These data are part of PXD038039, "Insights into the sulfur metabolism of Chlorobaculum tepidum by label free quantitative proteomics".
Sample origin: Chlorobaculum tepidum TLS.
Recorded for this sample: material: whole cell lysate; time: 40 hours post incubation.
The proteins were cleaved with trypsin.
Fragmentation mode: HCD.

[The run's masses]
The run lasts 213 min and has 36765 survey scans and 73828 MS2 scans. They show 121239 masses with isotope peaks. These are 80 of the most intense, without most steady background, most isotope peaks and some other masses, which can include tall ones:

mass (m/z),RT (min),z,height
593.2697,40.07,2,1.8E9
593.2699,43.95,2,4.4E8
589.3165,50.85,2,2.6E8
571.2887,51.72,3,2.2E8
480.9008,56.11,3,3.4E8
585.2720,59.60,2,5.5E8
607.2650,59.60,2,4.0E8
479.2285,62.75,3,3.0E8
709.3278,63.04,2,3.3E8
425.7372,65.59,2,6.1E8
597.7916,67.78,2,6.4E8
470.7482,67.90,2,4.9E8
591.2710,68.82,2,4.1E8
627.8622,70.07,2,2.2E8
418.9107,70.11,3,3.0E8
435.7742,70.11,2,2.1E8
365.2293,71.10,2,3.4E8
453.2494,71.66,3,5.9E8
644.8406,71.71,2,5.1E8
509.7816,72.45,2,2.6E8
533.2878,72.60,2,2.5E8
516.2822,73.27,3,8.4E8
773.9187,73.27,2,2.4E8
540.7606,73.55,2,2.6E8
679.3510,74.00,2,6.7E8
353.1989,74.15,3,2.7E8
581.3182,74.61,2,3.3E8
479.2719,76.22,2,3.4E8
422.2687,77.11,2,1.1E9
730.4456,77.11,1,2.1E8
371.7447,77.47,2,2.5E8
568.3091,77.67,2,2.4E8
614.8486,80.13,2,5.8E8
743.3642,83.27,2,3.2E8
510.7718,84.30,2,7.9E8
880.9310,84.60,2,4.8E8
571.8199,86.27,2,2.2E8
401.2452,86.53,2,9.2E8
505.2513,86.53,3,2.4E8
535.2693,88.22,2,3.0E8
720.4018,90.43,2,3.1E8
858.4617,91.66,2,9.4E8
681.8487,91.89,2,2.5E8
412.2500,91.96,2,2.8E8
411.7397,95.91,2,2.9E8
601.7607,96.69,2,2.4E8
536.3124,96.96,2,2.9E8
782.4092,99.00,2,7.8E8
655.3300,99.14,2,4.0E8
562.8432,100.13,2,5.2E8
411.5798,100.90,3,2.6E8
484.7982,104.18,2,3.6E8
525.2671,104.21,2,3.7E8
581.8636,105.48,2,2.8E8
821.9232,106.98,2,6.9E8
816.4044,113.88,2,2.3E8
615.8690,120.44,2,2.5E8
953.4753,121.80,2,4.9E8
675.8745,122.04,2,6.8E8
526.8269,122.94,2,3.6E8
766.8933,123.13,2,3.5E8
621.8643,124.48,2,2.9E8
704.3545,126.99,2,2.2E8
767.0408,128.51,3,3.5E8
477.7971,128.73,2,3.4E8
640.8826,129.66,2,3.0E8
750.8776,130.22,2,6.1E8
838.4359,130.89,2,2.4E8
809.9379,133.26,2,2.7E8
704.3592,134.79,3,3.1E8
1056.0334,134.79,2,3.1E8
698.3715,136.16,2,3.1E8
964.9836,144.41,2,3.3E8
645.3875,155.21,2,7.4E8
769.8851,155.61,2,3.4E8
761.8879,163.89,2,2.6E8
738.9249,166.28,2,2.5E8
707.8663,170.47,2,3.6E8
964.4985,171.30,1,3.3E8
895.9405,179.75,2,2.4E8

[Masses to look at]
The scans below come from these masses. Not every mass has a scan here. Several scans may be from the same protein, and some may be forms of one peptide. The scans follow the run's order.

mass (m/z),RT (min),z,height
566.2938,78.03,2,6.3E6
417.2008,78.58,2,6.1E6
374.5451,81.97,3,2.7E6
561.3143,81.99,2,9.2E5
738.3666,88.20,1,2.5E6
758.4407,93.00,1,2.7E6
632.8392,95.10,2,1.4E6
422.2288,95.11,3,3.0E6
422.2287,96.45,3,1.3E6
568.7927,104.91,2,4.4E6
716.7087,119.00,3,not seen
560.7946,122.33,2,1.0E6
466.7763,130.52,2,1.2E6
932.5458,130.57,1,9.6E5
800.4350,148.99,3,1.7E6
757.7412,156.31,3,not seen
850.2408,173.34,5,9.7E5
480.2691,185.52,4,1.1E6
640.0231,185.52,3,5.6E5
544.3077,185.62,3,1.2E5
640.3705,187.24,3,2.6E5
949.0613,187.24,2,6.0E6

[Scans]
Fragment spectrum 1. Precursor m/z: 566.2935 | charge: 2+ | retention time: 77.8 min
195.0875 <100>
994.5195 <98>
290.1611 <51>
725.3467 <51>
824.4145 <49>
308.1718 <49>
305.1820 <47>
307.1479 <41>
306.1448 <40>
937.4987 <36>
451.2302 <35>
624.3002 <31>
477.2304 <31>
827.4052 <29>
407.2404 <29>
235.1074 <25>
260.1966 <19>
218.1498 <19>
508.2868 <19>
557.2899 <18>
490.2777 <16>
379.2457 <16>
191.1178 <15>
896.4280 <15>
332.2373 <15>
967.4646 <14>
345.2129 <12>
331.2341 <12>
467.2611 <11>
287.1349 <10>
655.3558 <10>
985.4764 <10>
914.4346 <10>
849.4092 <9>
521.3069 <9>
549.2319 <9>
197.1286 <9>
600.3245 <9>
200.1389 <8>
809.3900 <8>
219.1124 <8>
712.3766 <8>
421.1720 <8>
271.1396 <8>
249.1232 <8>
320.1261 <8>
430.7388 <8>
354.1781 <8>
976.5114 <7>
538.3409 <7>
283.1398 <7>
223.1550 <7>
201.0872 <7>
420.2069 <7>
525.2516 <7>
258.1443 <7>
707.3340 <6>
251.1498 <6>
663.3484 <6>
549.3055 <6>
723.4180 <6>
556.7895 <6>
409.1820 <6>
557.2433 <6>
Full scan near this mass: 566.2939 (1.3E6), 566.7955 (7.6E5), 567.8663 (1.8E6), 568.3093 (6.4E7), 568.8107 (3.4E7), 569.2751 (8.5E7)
Best hit: HGLVTFGDSAK
ID confidence: very high, 99%
From: Oxidoreductase, short-chain dehydrogenase/reductase family (CT1774, Q8KBL2)
Peak labels:
195.0875,b2
200.1389,y2-H2O
218.1498,y2
249.1232,int. TF
290.1611,b3-H2O
305.1820,y3
306.1448,int. TFG
308.1718,b3
320.1261,int. FGD
379.2457,a4
407.2404,b4
420.2069,y4
421.1720,int. TFGD
477.2304,y5
490.2777,b5-H2O
508.2868,b5
557.2899,precursor-H2O²⁺
624.3002,y6
655.3558,b6
707.3340,y7-H2O
712.3766,b7
725.3467,y7
809.3900,b8-H2O
824.4145,y8
827.4052,b8
896.4280,b9-H2O
914.4346,b9
937.4987,y9
967.4646,b10-H2O
976.5114,y10-H2O
985.4764,b10
994.5195,y10

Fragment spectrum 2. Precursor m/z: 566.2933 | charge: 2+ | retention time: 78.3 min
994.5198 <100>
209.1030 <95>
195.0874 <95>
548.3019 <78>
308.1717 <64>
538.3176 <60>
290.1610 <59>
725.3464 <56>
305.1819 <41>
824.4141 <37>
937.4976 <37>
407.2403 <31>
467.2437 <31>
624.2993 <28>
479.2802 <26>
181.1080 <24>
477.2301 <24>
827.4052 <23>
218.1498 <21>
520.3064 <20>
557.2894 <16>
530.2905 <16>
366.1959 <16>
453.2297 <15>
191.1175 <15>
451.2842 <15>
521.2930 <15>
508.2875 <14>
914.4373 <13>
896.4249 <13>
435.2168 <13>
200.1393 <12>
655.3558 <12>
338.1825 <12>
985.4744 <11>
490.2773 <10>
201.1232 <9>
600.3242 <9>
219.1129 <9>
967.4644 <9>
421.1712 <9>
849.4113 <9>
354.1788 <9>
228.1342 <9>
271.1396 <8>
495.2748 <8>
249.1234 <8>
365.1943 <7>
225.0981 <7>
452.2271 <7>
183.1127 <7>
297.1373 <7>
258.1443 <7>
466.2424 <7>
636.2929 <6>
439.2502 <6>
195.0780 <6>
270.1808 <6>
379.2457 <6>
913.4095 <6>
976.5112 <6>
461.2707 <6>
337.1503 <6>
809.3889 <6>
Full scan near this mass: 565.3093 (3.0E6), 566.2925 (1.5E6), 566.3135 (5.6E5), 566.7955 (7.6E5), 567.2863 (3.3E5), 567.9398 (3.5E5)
Same precursor as scan 1. Recurring here: scan 1's y2, y3, y5, y6, y7, y8, y9 and y10.
Best hit: HGLVTFGDSAK
ID confidence: very high, 99%
From: Oxidoreductase, short-chain dehydrogenase/reductase family (CT1774, Q8KBL2)
Peak labels:
195.0874,b2
200.1393,y2-H2O
201.1232,y2-NH3
218.1498,y2
249.1234,int. TF
270.1808,int. GLV
290.1610,b3-H2O
305.1819,y3
308.1717,b3
379.2457,a4
407.2403,b4
421.1712,int. TFGD
477.2301,y5
490.2773,b5-H2O
508.2875,b5
557.2894,precursor-H2O²⁺
624.2993,y6
655.3558,b6
725.3464,y7
809.3889,b8-H2O
824.4141,y8
827.4052,b8
896.4249,b9-H2O
914.4373,b9
937.4976,y9
967.4644,b10-H2O
976.5112,y10-H2O
985.4744,b10
994.5198,y10

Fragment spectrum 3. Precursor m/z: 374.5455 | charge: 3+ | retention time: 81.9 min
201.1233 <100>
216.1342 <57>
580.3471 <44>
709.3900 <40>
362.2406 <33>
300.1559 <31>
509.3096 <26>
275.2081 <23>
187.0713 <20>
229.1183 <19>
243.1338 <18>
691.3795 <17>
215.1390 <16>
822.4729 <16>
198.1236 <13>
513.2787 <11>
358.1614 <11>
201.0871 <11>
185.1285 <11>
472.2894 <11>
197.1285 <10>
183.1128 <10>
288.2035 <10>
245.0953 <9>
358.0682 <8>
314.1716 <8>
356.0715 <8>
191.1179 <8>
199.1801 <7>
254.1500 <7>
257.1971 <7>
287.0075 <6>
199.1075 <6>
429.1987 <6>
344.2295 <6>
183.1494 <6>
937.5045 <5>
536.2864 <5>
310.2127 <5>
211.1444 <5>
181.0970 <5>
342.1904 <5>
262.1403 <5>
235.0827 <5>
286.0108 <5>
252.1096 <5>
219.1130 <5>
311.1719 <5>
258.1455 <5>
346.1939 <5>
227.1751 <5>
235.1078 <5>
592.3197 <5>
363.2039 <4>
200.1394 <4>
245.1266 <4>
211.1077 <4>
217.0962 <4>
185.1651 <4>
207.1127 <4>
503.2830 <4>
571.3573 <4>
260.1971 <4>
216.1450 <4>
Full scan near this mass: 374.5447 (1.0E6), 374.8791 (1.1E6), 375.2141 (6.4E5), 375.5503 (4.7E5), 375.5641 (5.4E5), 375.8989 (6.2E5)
Best hit: IADLEAFSKK
ID confidence: very high, 99%
From: Oxidoreductase, short-chain dehydrogenase/reductase family (CT1774, Q8KBL2)
Peak labels:
185.1285,b2
257.1971,y2-H2O
275.2081,y2
300.1559,b3
314.1716,int. LEA
344.2295,y3-H2O
346.1939,y6-H2O²⁺
358.1614,int. DLE
362.2406,y3
363.2039,int. FSK
429.1987,int. ADLE
509.3096,y4
580.3471,y5
691.3795,y6-H2O
709.3900,y6
822.4729,y7
937.5045,y8

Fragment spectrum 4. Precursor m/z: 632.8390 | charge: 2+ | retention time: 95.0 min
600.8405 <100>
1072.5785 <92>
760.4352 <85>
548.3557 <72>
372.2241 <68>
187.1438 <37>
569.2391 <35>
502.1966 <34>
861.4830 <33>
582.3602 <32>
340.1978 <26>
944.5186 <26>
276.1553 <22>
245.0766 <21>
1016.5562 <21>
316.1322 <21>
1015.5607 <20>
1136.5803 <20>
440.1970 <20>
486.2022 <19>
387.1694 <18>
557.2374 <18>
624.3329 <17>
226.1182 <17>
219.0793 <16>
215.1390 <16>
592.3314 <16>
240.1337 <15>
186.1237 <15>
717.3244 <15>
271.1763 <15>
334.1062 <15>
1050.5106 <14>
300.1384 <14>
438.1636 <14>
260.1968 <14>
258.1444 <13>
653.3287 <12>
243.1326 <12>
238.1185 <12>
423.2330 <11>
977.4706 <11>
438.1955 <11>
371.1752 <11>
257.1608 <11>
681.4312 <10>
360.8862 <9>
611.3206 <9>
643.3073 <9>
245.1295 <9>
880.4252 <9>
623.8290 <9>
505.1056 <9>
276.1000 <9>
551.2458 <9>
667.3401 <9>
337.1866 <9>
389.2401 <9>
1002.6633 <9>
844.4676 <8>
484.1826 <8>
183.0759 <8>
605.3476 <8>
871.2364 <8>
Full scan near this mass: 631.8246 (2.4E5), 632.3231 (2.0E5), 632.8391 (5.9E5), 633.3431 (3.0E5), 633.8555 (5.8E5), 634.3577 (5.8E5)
Best hit: KGAM[+15.9949]TPDFIIR
ID confidence: very high, 99%
From: Oxidoreductase, short-chain dehydrogenase/reductase family (CT1774, Q8KBL2)
Peak labels:
186.1237,b2
240.1337,b3-NH3
257.1608,b3
271.1763,y2-NH3
276.1000,int. GAM[+15.9949]
340.1978,b4-CH4SO
387.1694,b4-NH3
548.3557,y4
600.8405,precursor-CH4SO²⁺
623.8290,precursor-H2O²⁺
653.3287,b7-CH4SO
717.3244,b7
760.4352,y6
861.4830,y7
944.5186,y8-CH4SO
977.4706,b9
1015.5607,y9-CH4SO
1016.5562,y9-CH4SO+i
1072.5785,y10-CH4SO
1136.5803,y10

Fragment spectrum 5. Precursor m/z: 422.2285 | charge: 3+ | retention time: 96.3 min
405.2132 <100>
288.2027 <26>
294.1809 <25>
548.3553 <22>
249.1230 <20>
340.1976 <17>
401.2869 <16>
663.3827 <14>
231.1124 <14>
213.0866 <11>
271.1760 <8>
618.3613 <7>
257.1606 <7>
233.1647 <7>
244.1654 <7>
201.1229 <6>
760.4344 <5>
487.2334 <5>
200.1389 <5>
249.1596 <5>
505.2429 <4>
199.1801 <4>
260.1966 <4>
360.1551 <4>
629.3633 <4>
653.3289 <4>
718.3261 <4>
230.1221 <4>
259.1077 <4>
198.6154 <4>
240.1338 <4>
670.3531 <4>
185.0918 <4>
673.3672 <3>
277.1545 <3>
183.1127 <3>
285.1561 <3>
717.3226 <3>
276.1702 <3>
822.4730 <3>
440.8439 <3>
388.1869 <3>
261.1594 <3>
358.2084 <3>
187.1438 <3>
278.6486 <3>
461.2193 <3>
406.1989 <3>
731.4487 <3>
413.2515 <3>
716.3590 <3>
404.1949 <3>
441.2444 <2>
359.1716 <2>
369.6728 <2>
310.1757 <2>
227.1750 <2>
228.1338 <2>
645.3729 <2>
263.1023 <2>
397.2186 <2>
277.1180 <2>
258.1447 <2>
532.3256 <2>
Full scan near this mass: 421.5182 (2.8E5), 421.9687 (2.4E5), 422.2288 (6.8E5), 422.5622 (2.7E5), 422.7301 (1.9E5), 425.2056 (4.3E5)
The same neutral mass as scan 4, in a different charge state. The peaks in common include scan 4's b3, b7, y4 and y6.
Best hit: KGAM[+15.9949]TPDFIIR
ID confidence: very high, 99%
From: Oxidoreductase, short-chain dehydrogenase/reductase family (CT1774, Q8KBL2)
Peak labels:
240.1338,b3-NH3
257.1606,b3
271.1760,y2-NH3
288.2027,y2
340.1976,b4-CH4SO
360.1551,int. PDF
401.2869,y3
404.1949,b4
441.2444,b5-CH4SO
487.2334,b5-H2O
505.2429,b5
548.3553,y4
645.3729,y5-H2O
653.3289,b7-CH4SO
663.3827,y5
717.3226,b7
760.4344,y6

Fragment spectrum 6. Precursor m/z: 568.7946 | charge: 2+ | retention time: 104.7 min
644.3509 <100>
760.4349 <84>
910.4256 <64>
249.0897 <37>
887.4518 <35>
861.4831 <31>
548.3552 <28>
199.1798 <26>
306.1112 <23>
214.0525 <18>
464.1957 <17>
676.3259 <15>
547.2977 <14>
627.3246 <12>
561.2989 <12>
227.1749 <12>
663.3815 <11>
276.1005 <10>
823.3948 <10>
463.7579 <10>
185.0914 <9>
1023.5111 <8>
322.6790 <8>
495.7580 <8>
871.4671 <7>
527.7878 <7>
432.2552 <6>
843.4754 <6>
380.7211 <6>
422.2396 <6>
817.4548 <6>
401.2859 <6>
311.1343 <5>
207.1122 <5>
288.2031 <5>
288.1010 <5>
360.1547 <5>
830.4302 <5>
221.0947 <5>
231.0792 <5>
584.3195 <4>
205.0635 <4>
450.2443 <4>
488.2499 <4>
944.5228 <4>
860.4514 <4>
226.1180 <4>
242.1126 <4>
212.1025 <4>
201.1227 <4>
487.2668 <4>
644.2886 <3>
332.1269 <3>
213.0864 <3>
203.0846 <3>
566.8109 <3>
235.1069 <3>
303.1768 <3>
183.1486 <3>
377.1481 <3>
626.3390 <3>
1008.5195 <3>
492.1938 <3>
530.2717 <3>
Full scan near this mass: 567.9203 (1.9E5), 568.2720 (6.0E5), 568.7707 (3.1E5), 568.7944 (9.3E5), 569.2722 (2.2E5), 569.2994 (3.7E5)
Compared with scan 4, this peptide measures about 128.09 Da lighter. The peaks in common include that scan's y4, y6 and y7.
Best hit: GAM[+15.9949]TPDFIIR
ID confidence: very high, 99%
From: Oxidoreductase, short-chain dehydrogenase/reductase family (CT1774, Q8KBL2)
Peak labels:
212.1025,b3-CH4SO
276.1005,b3
288.2031,y2
360.1547,int. PDF
377.1481,b4
380.7211,y6²⁺
401.2859,y3
422.2396,y7-H2O²⁺
495.7580,y8-H2O²⁺
548.3552,y4
663.3815,y5
760.4349,y6
843.4754,y7-H2O
861.4831,y7
944.5228,y8-CH4SO
1008.5195,y8
Probable second peptide in the scan: TM[+15.9949]GWPPFAGR, charge 2, m/z 568.27; its peaks: b2 249.0897, y3 303.1768, b3 306.1112, y4 450.2443, b4 492.1938, y5 547.2977, y6 644.3509, y7 830.4302, y8 887.4518

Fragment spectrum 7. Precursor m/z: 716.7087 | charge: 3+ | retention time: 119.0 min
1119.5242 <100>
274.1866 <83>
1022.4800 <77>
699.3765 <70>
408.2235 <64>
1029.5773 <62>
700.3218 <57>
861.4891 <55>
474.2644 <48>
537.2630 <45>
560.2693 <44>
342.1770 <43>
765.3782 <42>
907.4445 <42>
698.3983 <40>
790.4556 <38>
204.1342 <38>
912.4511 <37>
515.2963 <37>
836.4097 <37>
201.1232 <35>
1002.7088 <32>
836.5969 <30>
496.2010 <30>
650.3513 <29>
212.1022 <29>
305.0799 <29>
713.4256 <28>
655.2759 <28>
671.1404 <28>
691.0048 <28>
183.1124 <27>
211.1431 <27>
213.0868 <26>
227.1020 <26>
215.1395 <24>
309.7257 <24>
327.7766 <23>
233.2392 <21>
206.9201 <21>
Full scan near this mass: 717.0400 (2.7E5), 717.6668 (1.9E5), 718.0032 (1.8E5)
Best hit: TKNHPLVAPAPDAADLEGFGK
ID confidence: very high, 99%
From: Oxidoreductase, short-chain dehydrogenase/reductase family (CT1774, Q8KBL2)
Peak labels:
204.1342,y2
211.1431,int. PL
213.0868,int. PD
408.2235,y4
515.2963,b10²⁺
537.2630,y5
560.2693,y11²⁺
650.3513,y6
765.3782,y7
790.4556,b7
836.4097,y8
861.4891,b8
907.4445,y9
1022.4800,y10
1029.5773,b10
1119.5242,y11

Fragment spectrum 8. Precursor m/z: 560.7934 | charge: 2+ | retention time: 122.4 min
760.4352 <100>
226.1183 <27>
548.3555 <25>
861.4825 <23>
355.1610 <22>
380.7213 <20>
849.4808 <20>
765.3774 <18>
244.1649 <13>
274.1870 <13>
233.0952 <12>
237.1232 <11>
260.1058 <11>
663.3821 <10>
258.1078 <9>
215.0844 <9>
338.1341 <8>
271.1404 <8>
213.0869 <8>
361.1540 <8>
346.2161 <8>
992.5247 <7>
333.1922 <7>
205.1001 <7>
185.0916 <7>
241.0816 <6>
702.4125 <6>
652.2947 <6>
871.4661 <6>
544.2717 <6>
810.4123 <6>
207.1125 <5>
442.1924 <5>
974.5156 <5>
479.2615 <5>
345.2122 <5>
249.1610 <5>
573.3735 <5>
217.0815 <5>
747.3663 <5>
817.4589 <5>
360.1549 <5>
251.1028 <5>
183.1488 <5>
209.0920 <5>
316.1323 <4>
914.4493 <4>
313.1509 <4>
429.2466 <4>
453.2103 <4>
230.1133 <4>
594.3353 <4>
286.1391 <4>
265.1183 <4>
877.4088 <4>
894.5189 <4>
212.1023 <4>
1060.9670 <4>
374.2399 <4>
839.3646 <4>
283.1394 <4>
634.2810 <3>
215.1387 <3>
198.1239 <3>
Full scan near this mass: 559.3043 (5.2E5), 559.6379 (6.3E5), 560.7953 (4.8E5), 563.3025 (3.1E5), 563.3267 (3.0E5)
Relative to scan 6, this peptide measures about 16.00 Da lighter. Shared peaks include scan 6's y4, y5, y6, y6²⁺ and y7. Shifted by that mass: that scan's b3 to 260.1058, b4 to 361.1540, y8 to 992.5247.
Best hit: GAMTPDFIIR
ID confidence: very high, 99%
From: Oxidoreductase, short-chain dehydrogenase/reductase family (CT1774, Q8KBL2)
Peak labels:
260.1058,b3
360.1549,int. PDF
361.1540,b4
380.7213,y6²⁺
548.3555,y4
663.3821,y5
760.4352,y6
861.4825,y7
974.5156,y8-H2O
992.5247,y8

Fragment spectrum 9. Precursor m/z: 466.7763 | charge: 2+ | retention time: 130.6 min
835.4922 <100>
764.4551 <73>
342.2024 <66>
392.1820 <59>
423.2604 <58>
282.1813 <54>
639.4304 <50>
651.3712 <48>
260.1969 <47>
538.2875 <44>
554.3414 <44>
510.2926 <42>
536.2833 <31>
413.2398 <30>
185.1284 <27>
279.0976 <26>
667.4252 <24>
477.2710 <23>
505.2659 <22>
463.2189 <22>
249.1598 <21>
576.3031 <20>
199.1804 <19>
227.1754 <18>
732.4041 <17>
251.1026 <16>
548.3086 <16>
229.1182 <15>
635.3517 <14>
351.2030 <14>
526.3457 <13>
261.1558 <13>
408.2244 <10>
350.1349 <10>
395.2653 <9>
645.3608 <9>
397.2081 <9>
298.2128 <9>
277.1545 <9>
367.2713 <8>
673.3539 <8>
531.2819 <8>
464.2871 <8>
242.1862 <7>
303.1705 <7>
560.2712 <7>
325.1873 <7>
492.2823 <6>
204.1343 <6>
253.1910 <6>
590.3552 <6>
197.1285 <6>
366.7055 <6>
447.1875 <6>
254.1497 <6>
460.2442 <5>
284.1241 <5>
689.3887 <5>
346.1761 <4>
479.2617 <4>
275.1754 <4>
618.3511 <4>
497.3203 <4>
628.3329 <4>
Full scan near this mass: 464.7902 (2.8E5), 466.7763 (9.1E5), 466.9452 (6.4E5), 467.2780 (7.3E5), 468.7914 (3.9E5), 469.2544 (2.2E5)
Best hit: PALLDYLK
ID confidence: very high, 99%
From: Oxidoreductase, short-chain dehydrogenase/reductase family (CT1774, Q8KBL2)
Peak labels:
242.1862,y2-H2O
260.1969,y2
282.1813,b3
298.2128,int. ALL
342.2024,int. LLD
367.2713,a4
392.1820,int. LDY
395.2653,b4
413.2398,int. ALLD
423.2604,y3
492.2823,b5-H2O
505.2659,int. LLDY
510.2926,b5
538.2875,y4
645.3608,a6
651.3712,y5
673.3539,b6
764.4551,y6
835.4922,y7

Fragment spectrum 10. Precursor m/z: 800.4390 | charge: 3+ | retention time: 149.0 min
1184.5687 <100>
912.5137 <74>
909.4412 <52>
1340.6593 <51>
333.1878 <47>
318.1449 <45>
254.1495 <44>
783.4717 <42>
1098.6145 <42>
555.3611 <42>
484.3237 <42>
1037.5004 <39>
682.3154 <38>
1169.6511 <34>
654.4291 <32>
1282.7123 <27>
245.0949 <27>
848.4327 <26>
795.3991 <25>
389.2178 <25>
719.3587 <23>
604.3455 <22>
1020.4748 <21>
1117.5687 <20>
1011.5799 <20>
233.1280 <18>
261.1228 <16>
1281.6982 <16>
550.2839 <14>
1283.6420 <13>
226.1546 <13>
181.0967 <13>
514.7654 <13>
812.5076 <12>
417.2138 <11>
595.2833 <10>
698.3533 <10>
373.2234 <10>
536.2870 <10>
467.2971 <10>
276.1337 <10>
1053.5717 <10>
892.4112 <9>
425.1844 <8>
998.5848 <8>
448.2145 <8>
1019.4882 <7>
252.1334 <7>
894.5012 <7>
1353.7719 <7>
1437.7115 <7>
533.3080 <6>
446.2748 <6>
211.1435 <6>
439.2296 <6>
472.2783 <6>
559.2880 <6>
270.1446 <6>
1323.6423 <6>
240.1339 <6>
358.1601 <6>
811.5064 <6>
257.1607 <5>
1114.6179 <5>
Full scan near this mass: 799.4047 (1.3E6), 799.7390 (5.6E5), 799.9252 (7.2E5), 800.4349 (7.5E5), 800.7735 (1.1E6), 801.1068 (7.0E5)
Best hit: KVFASAPM[+15.9949]PTAIASVEEVAPIVR
ID confidence: very high, 99%
From: Oxidoreductase, short-chain dehydrogenase/reductase family (CT1774, Q8KBL2)
Peak labels:
211.1435,b2-NH3
252.1334,int. PTA-H2O
257.1607,y2-NH3
270.1446,int. PTA
358.1601,int. VEE
446.2748,b4
467.2971,y4-NH3
484.3237,y4
514.7654,b10-H2O²⁺
533.3080,b5
550.2839,b11-H2O²⁺
555.3611,y5
559.2880,b11²⁺
604.3455,b6
654.4291,y6
783.4717,y7
848.4327,b8
894.5012,y8-H2O
912.5137,y8
1011.5799,y9
1053.5717,b11-CH4SO
1098.6145,y10
1117.5687,b11
1169.6511,y11
1353.7719,y13

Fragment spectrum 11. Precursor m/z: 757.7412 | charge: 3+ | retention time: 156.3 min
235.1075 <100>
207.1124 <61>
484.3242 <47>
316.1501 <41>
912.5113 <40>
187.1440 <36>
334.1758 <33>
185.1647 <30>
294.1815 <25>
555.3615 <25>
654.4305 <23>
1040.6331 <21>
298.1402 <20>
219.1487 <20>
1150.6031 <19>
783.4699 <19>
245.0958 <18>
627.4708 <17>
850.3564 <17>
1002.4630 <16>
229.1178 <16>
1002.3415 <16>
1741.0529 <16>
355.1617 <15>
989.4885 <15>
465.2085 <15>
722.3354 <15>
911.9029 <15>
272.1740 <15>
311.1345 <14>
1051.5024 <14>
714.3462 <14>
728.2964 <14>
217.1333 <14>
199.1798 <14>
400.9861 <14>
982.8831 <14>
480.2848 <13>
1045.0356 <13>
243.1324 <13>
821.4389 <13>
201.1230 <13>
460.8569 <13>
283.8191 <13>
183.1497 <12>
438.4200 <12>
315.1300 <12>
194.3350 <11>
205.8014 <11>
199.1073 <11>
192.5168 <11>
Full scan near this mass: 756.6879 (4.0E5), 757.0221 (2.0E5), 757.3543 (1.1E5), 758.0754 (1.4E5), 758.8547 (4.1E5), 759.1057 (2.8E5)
Against scan 10, this peptide measures about 128.09 Da lighter. Shared peaks include scan 10's y4, y5, y6, y7 and y8. Shifted by that mass: scan 10's b11 to 989.4885 (b10 here).
Best hit: VFASAPM[+15.9949]PTAIASVEEVAPIVR
ID confidence: high, 90%
From: Oxidoreductase, short-chain dehydrogenase/reductase family (CT1774, Q8KBL2)
Peak labels:
219.1487,a2
484.3242,y4
555.3615,y5
654.4305,y6
783.4699,y7
912.5113,y8
989.4885,b10

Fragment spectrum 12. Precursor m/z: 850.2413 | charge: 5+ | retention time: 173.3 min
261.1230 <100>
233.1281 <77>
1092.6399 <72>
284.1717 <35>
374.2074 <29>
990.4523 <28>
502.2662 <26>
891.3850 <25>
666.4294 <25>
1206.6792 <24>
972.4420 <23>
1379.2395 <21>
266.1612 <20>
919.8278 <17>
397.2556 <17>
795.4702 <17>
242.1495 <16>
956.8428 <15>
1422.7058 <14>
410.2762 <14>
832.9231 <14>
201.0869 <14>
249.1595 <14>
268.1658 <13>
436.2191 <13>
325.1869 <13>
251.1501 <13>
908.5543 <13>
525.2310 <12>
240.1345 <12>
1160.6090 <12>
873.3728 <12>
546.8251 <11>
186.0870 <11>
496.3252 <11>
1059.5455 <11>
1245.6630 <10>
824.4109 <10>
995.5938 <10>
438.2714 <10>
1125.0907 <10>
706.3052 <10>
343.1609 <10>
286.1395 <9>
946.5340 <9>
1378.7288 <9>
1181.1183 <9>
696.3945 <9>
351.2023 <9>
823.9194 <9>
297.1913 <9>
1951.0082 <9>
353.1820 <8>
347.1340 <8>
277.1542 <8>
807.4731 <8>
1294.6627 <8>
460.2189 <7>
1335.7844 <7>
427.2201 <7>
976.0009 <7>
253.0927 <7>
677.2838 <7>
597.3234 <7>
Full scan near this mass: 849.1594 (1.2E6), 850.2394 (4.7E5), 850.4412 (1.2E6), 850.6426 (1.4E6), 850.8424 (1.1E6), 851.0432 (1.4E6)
Best hit: EALGDGYGQVPYIQPGLGLANLAHDAYEKNPSIEGLVLHK
ID confidence: high, 90%
From: Oxidoreductase, short-chain dehydrogenase/reductase family (CT1774, Q8KBL2)
Peak labels:
201.0869,b2
242.1495,int. ALG
266.1612,y2-H2O
268.1658,int. PGL
284.1717,y2
286.1395,int. LGD
325.1869,int. QVP
343.1609,int. LGDG
353.1820,b4-H2O
374.2074,int. PYI
397.2556,y3
427.2201,int. PSIE
438.2714,int. PGLGL
496.3252,y4
502.2662,int. PYIQ
525.2310,b6-H2O
546.8251,y10²⁺
597.3234,int. PSIEGL
666.4294,y6
706.3052,b7
795.4702,y7
873.3728,b9-H2O
891.3850,b9
908.5543,y8
972.4420,b10-H2O
990.4523,b10
995.5938,y9
1092.6399,y10
1206.6792,y11
1378.7288,y26²⁺
1379.2395,y26²⁺+i

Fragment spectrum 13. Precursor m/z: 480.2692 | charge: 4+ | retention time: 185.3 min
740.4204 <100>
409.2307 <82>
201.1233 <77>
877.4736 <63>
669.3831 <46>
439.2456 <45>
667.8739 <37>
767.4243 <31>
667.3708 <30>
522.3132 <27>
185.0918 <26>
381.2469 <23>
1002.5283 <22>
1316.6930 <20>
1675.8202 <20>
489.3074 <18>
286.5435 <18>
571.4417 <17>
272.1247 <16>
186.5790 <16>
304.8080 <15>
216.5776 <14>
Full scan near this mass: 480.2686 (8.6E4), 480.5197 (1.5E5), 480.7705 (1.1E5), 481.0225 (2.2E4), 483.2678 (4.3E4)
Best hit: SLSPSIETLLHAFLPHR
ID confidence: very high, 99%
From: Oxidoreductase, short-chain dehydrogenase/reductase family (CT1774, Q8KBL2)
Peak labels:
185.0918,int. SP
201.1233,b2
272.1247,int. SPS
409.2307,y3
439.2456,y7²⁺
522.3132,y4
667.3708,y11²⁺
667.8739,y11²⁺+i
669.3831,y5
740.4204,y6
767.4243,y13²⁺
877.4736,y7

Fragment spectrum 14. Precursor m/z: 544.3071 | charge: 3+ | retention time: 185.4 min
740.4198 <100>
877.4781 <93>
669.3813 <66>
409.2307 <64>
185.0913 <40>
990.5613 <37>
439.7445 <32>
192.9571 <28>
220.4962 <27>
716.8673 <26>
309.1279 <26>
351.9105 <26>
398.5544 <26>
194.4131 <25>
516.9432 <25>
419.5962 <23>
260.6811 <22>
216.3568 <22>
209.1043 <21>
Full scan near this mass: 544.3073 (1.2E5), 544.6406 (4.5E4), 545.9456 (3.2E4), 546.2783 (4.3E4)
Against scan 13, this peptide measures about 287.15 Da lighter. Recurring here: scan 13's y3, y5, y6 and y7.
Best hit: PSIETLLHAFLPHR
ID confidence: high, 90%
From: Oxidoreductase, short-chain dehydrogenase/reductase family (CT1774, Q8KBL2)
Peak labels:
185.0913,b2
209.1043,int. HA
409.2307,y3
669.3813,y5
740.4198,y6
877.4781,y7
990.5613,y8

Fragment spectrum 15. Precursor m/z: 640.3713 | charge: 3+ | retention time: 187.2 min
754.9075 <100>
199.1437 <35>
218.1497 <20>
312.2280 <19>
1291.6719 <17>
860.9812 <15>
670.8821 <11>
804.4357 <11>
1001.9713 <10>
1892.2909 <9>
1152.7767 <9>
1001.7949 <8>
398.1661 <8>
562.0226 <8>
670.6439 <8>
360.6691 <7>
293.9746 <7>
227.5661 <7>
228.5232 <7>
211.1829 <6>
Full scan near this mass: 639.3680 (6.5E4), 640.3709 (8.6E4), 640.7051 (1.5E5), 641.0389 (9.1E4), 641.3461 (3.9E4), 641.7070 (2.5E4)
Best hit: VVLVPGLGLFGLGLSAADAK, carrying a sodium ion in place of a proton (+21.982 Da) at an undetermined site
ID confidence: low, 40%
Runners-up: anything else (low, 60%)
From: Oxidoreductase, short-chain dehydrogenase/reductase family (CT1774, Q8KBL2), if the peptide is right
Peak labels:
199.1437,b2
218.1497,y2
312.2280,b3
754.9075,y16²⁺
804.4357,y17²⁺
860.9812,y18²⁺

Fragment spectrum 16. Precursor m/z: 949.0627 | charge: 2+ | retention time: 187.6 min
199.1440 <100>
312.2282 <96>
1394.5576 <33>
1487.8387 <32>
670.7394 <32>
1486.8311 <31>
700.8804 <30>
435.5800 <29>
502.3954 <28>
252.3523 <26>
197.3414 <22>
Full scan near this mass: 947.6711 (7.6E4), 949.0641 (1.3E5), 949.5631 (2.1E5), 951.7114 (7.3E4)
Best hit: VVLVPGLGLFGLGLSAADAK
ID confidence: low, 60%
Runners-up: anything else (low, 40%)
From: Oxidoreductase, short-chain dehydrogenase/reductase family (CT1774, Q8KBL2), if the peptide is right
Peak labels:
199.1440,b2
312.2282,b3
1486.8311,y16
1487.8387,y16+i

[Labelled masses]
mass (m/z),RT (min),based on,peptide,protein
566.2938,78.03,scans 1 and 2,HGLVTFGDSAK,"Oxidoreductase, short-chain dehydrogenase/reductase family (Q8KBL2)"
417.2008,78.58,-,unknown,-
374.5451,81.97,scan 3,IADLEAFSKK,"Oxidoreductase, short-chain dehydrogenase/reductase family (Q8KBL2)"
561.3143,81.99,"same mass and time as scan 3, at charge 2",IADLEAFSKK,"Oxidoreductase, short-chain dehydrogenase/reductase family (Q8KBL2)"
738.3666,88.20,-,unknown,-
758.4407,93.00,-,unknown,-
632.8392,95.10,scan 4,KGAM[+15.9949]TPDFIIR,"Oxidoreductase, short-chain dehydrogenase/reductase family (Q8KBL2)"
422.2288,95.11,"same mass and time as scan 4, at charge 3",KGAM[+15.9949]TPDFIIR,"Oxidoreductase, short-chain dehydrogenase/reductase family (Q8KBL2)"
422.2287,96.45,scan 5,KGAM[+15.9949]TPDFIIR,"Oxidoreductase, short-chain dehydrogenase/reductase family (Q8KBL2)"
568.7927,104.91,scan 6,GAM[+15.9949]TPDFIIR,"Oxidoreductase, short-chain dehydrogenase/reductase family (Q8KBL2)"
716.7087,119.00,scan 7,TKNHPLVAPAPDAADLEGFGK,"Oxidoreductase, short-chain dehydrogenase/reductase family (Q8KBL2)"
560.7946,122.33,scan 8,GAMTPDFIIR,"Oxidoreductase, short-chain dehydrogenase/reductase family (Q8KBL2)"
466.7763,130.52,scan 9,PALLDYLK,"Oxidoreductase, short-chain dehydrogenase/reductase family (Q8KBL2)"
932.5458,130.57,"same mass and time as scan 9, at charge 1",PALLDYLK,"Oxidoreductase, short-chain dehydrogenase/reductase family (Q8KBL2)"
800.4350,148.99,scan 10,KVFASAPM[+15.9949]PTAIASVEEVAPIVR,"Oxidoreductase, short-chain dehydrogenase/reductase family (Q8KBL2)"
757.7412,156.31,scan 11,VFASAPM[+15.9949]PTAIASVEEVAPIVR,"Oxidoreductase, short-chain dehydrogenase/reductase family (Q8KBL2)"
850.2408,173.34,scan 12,EALGDGYGQVPYIQPGLGLANLAHDAYEKNPSIEGLVLHK,"Oxidoreductase, short-chain dehydrogenase/reductase family (Q8KBL2)"
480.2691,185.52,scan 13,SLSPSIETLLHAFLPHR,"Oxidoreductase, short-chain dehydrogenase/reductase family (Q8KBL2)"
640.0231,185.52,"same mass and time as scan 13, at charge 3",SLSPSIETLLHAFLPHR,"Oxidoreductase, short-chain dehydrogenase/reductase family (Q8KBL2)"
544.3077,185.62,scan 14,PSIETLLHAFLPHR,"Oxidoreductase, short-chain dehydrogenase/reductase family (Q8KBL2)"
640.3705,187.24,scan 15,VVLVPGLGLFGLGLSAADAK with a sodium ion in place of a proton (+21.982 Da) (unlocalised) (only a guess),"Oxidoreductase, short-chain dehydrogenase/reductase family (Q8KBL2), if the peptide is right"
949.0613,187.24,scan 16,VVLVPGLGLFGLGLSAADAK (uncertain),"Oxidoreductase, short-chain dehydrogenase/reductase family (Q8KBL2), if the peptide is right"

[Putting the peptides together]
- Scans 1, 2, 3, 4, 5, 6, 7, 8, 9, 10, 11, 12, 13 and 14: 11 peptides of Oxidoreductase, short-chain dehydrogenase/reductase family (CT1774, Q8KBL2). These scans cover residues 126-142, 167-217, 240-262 and 287-335 of its 694 residues. Scans 15 and 16 may belong here too.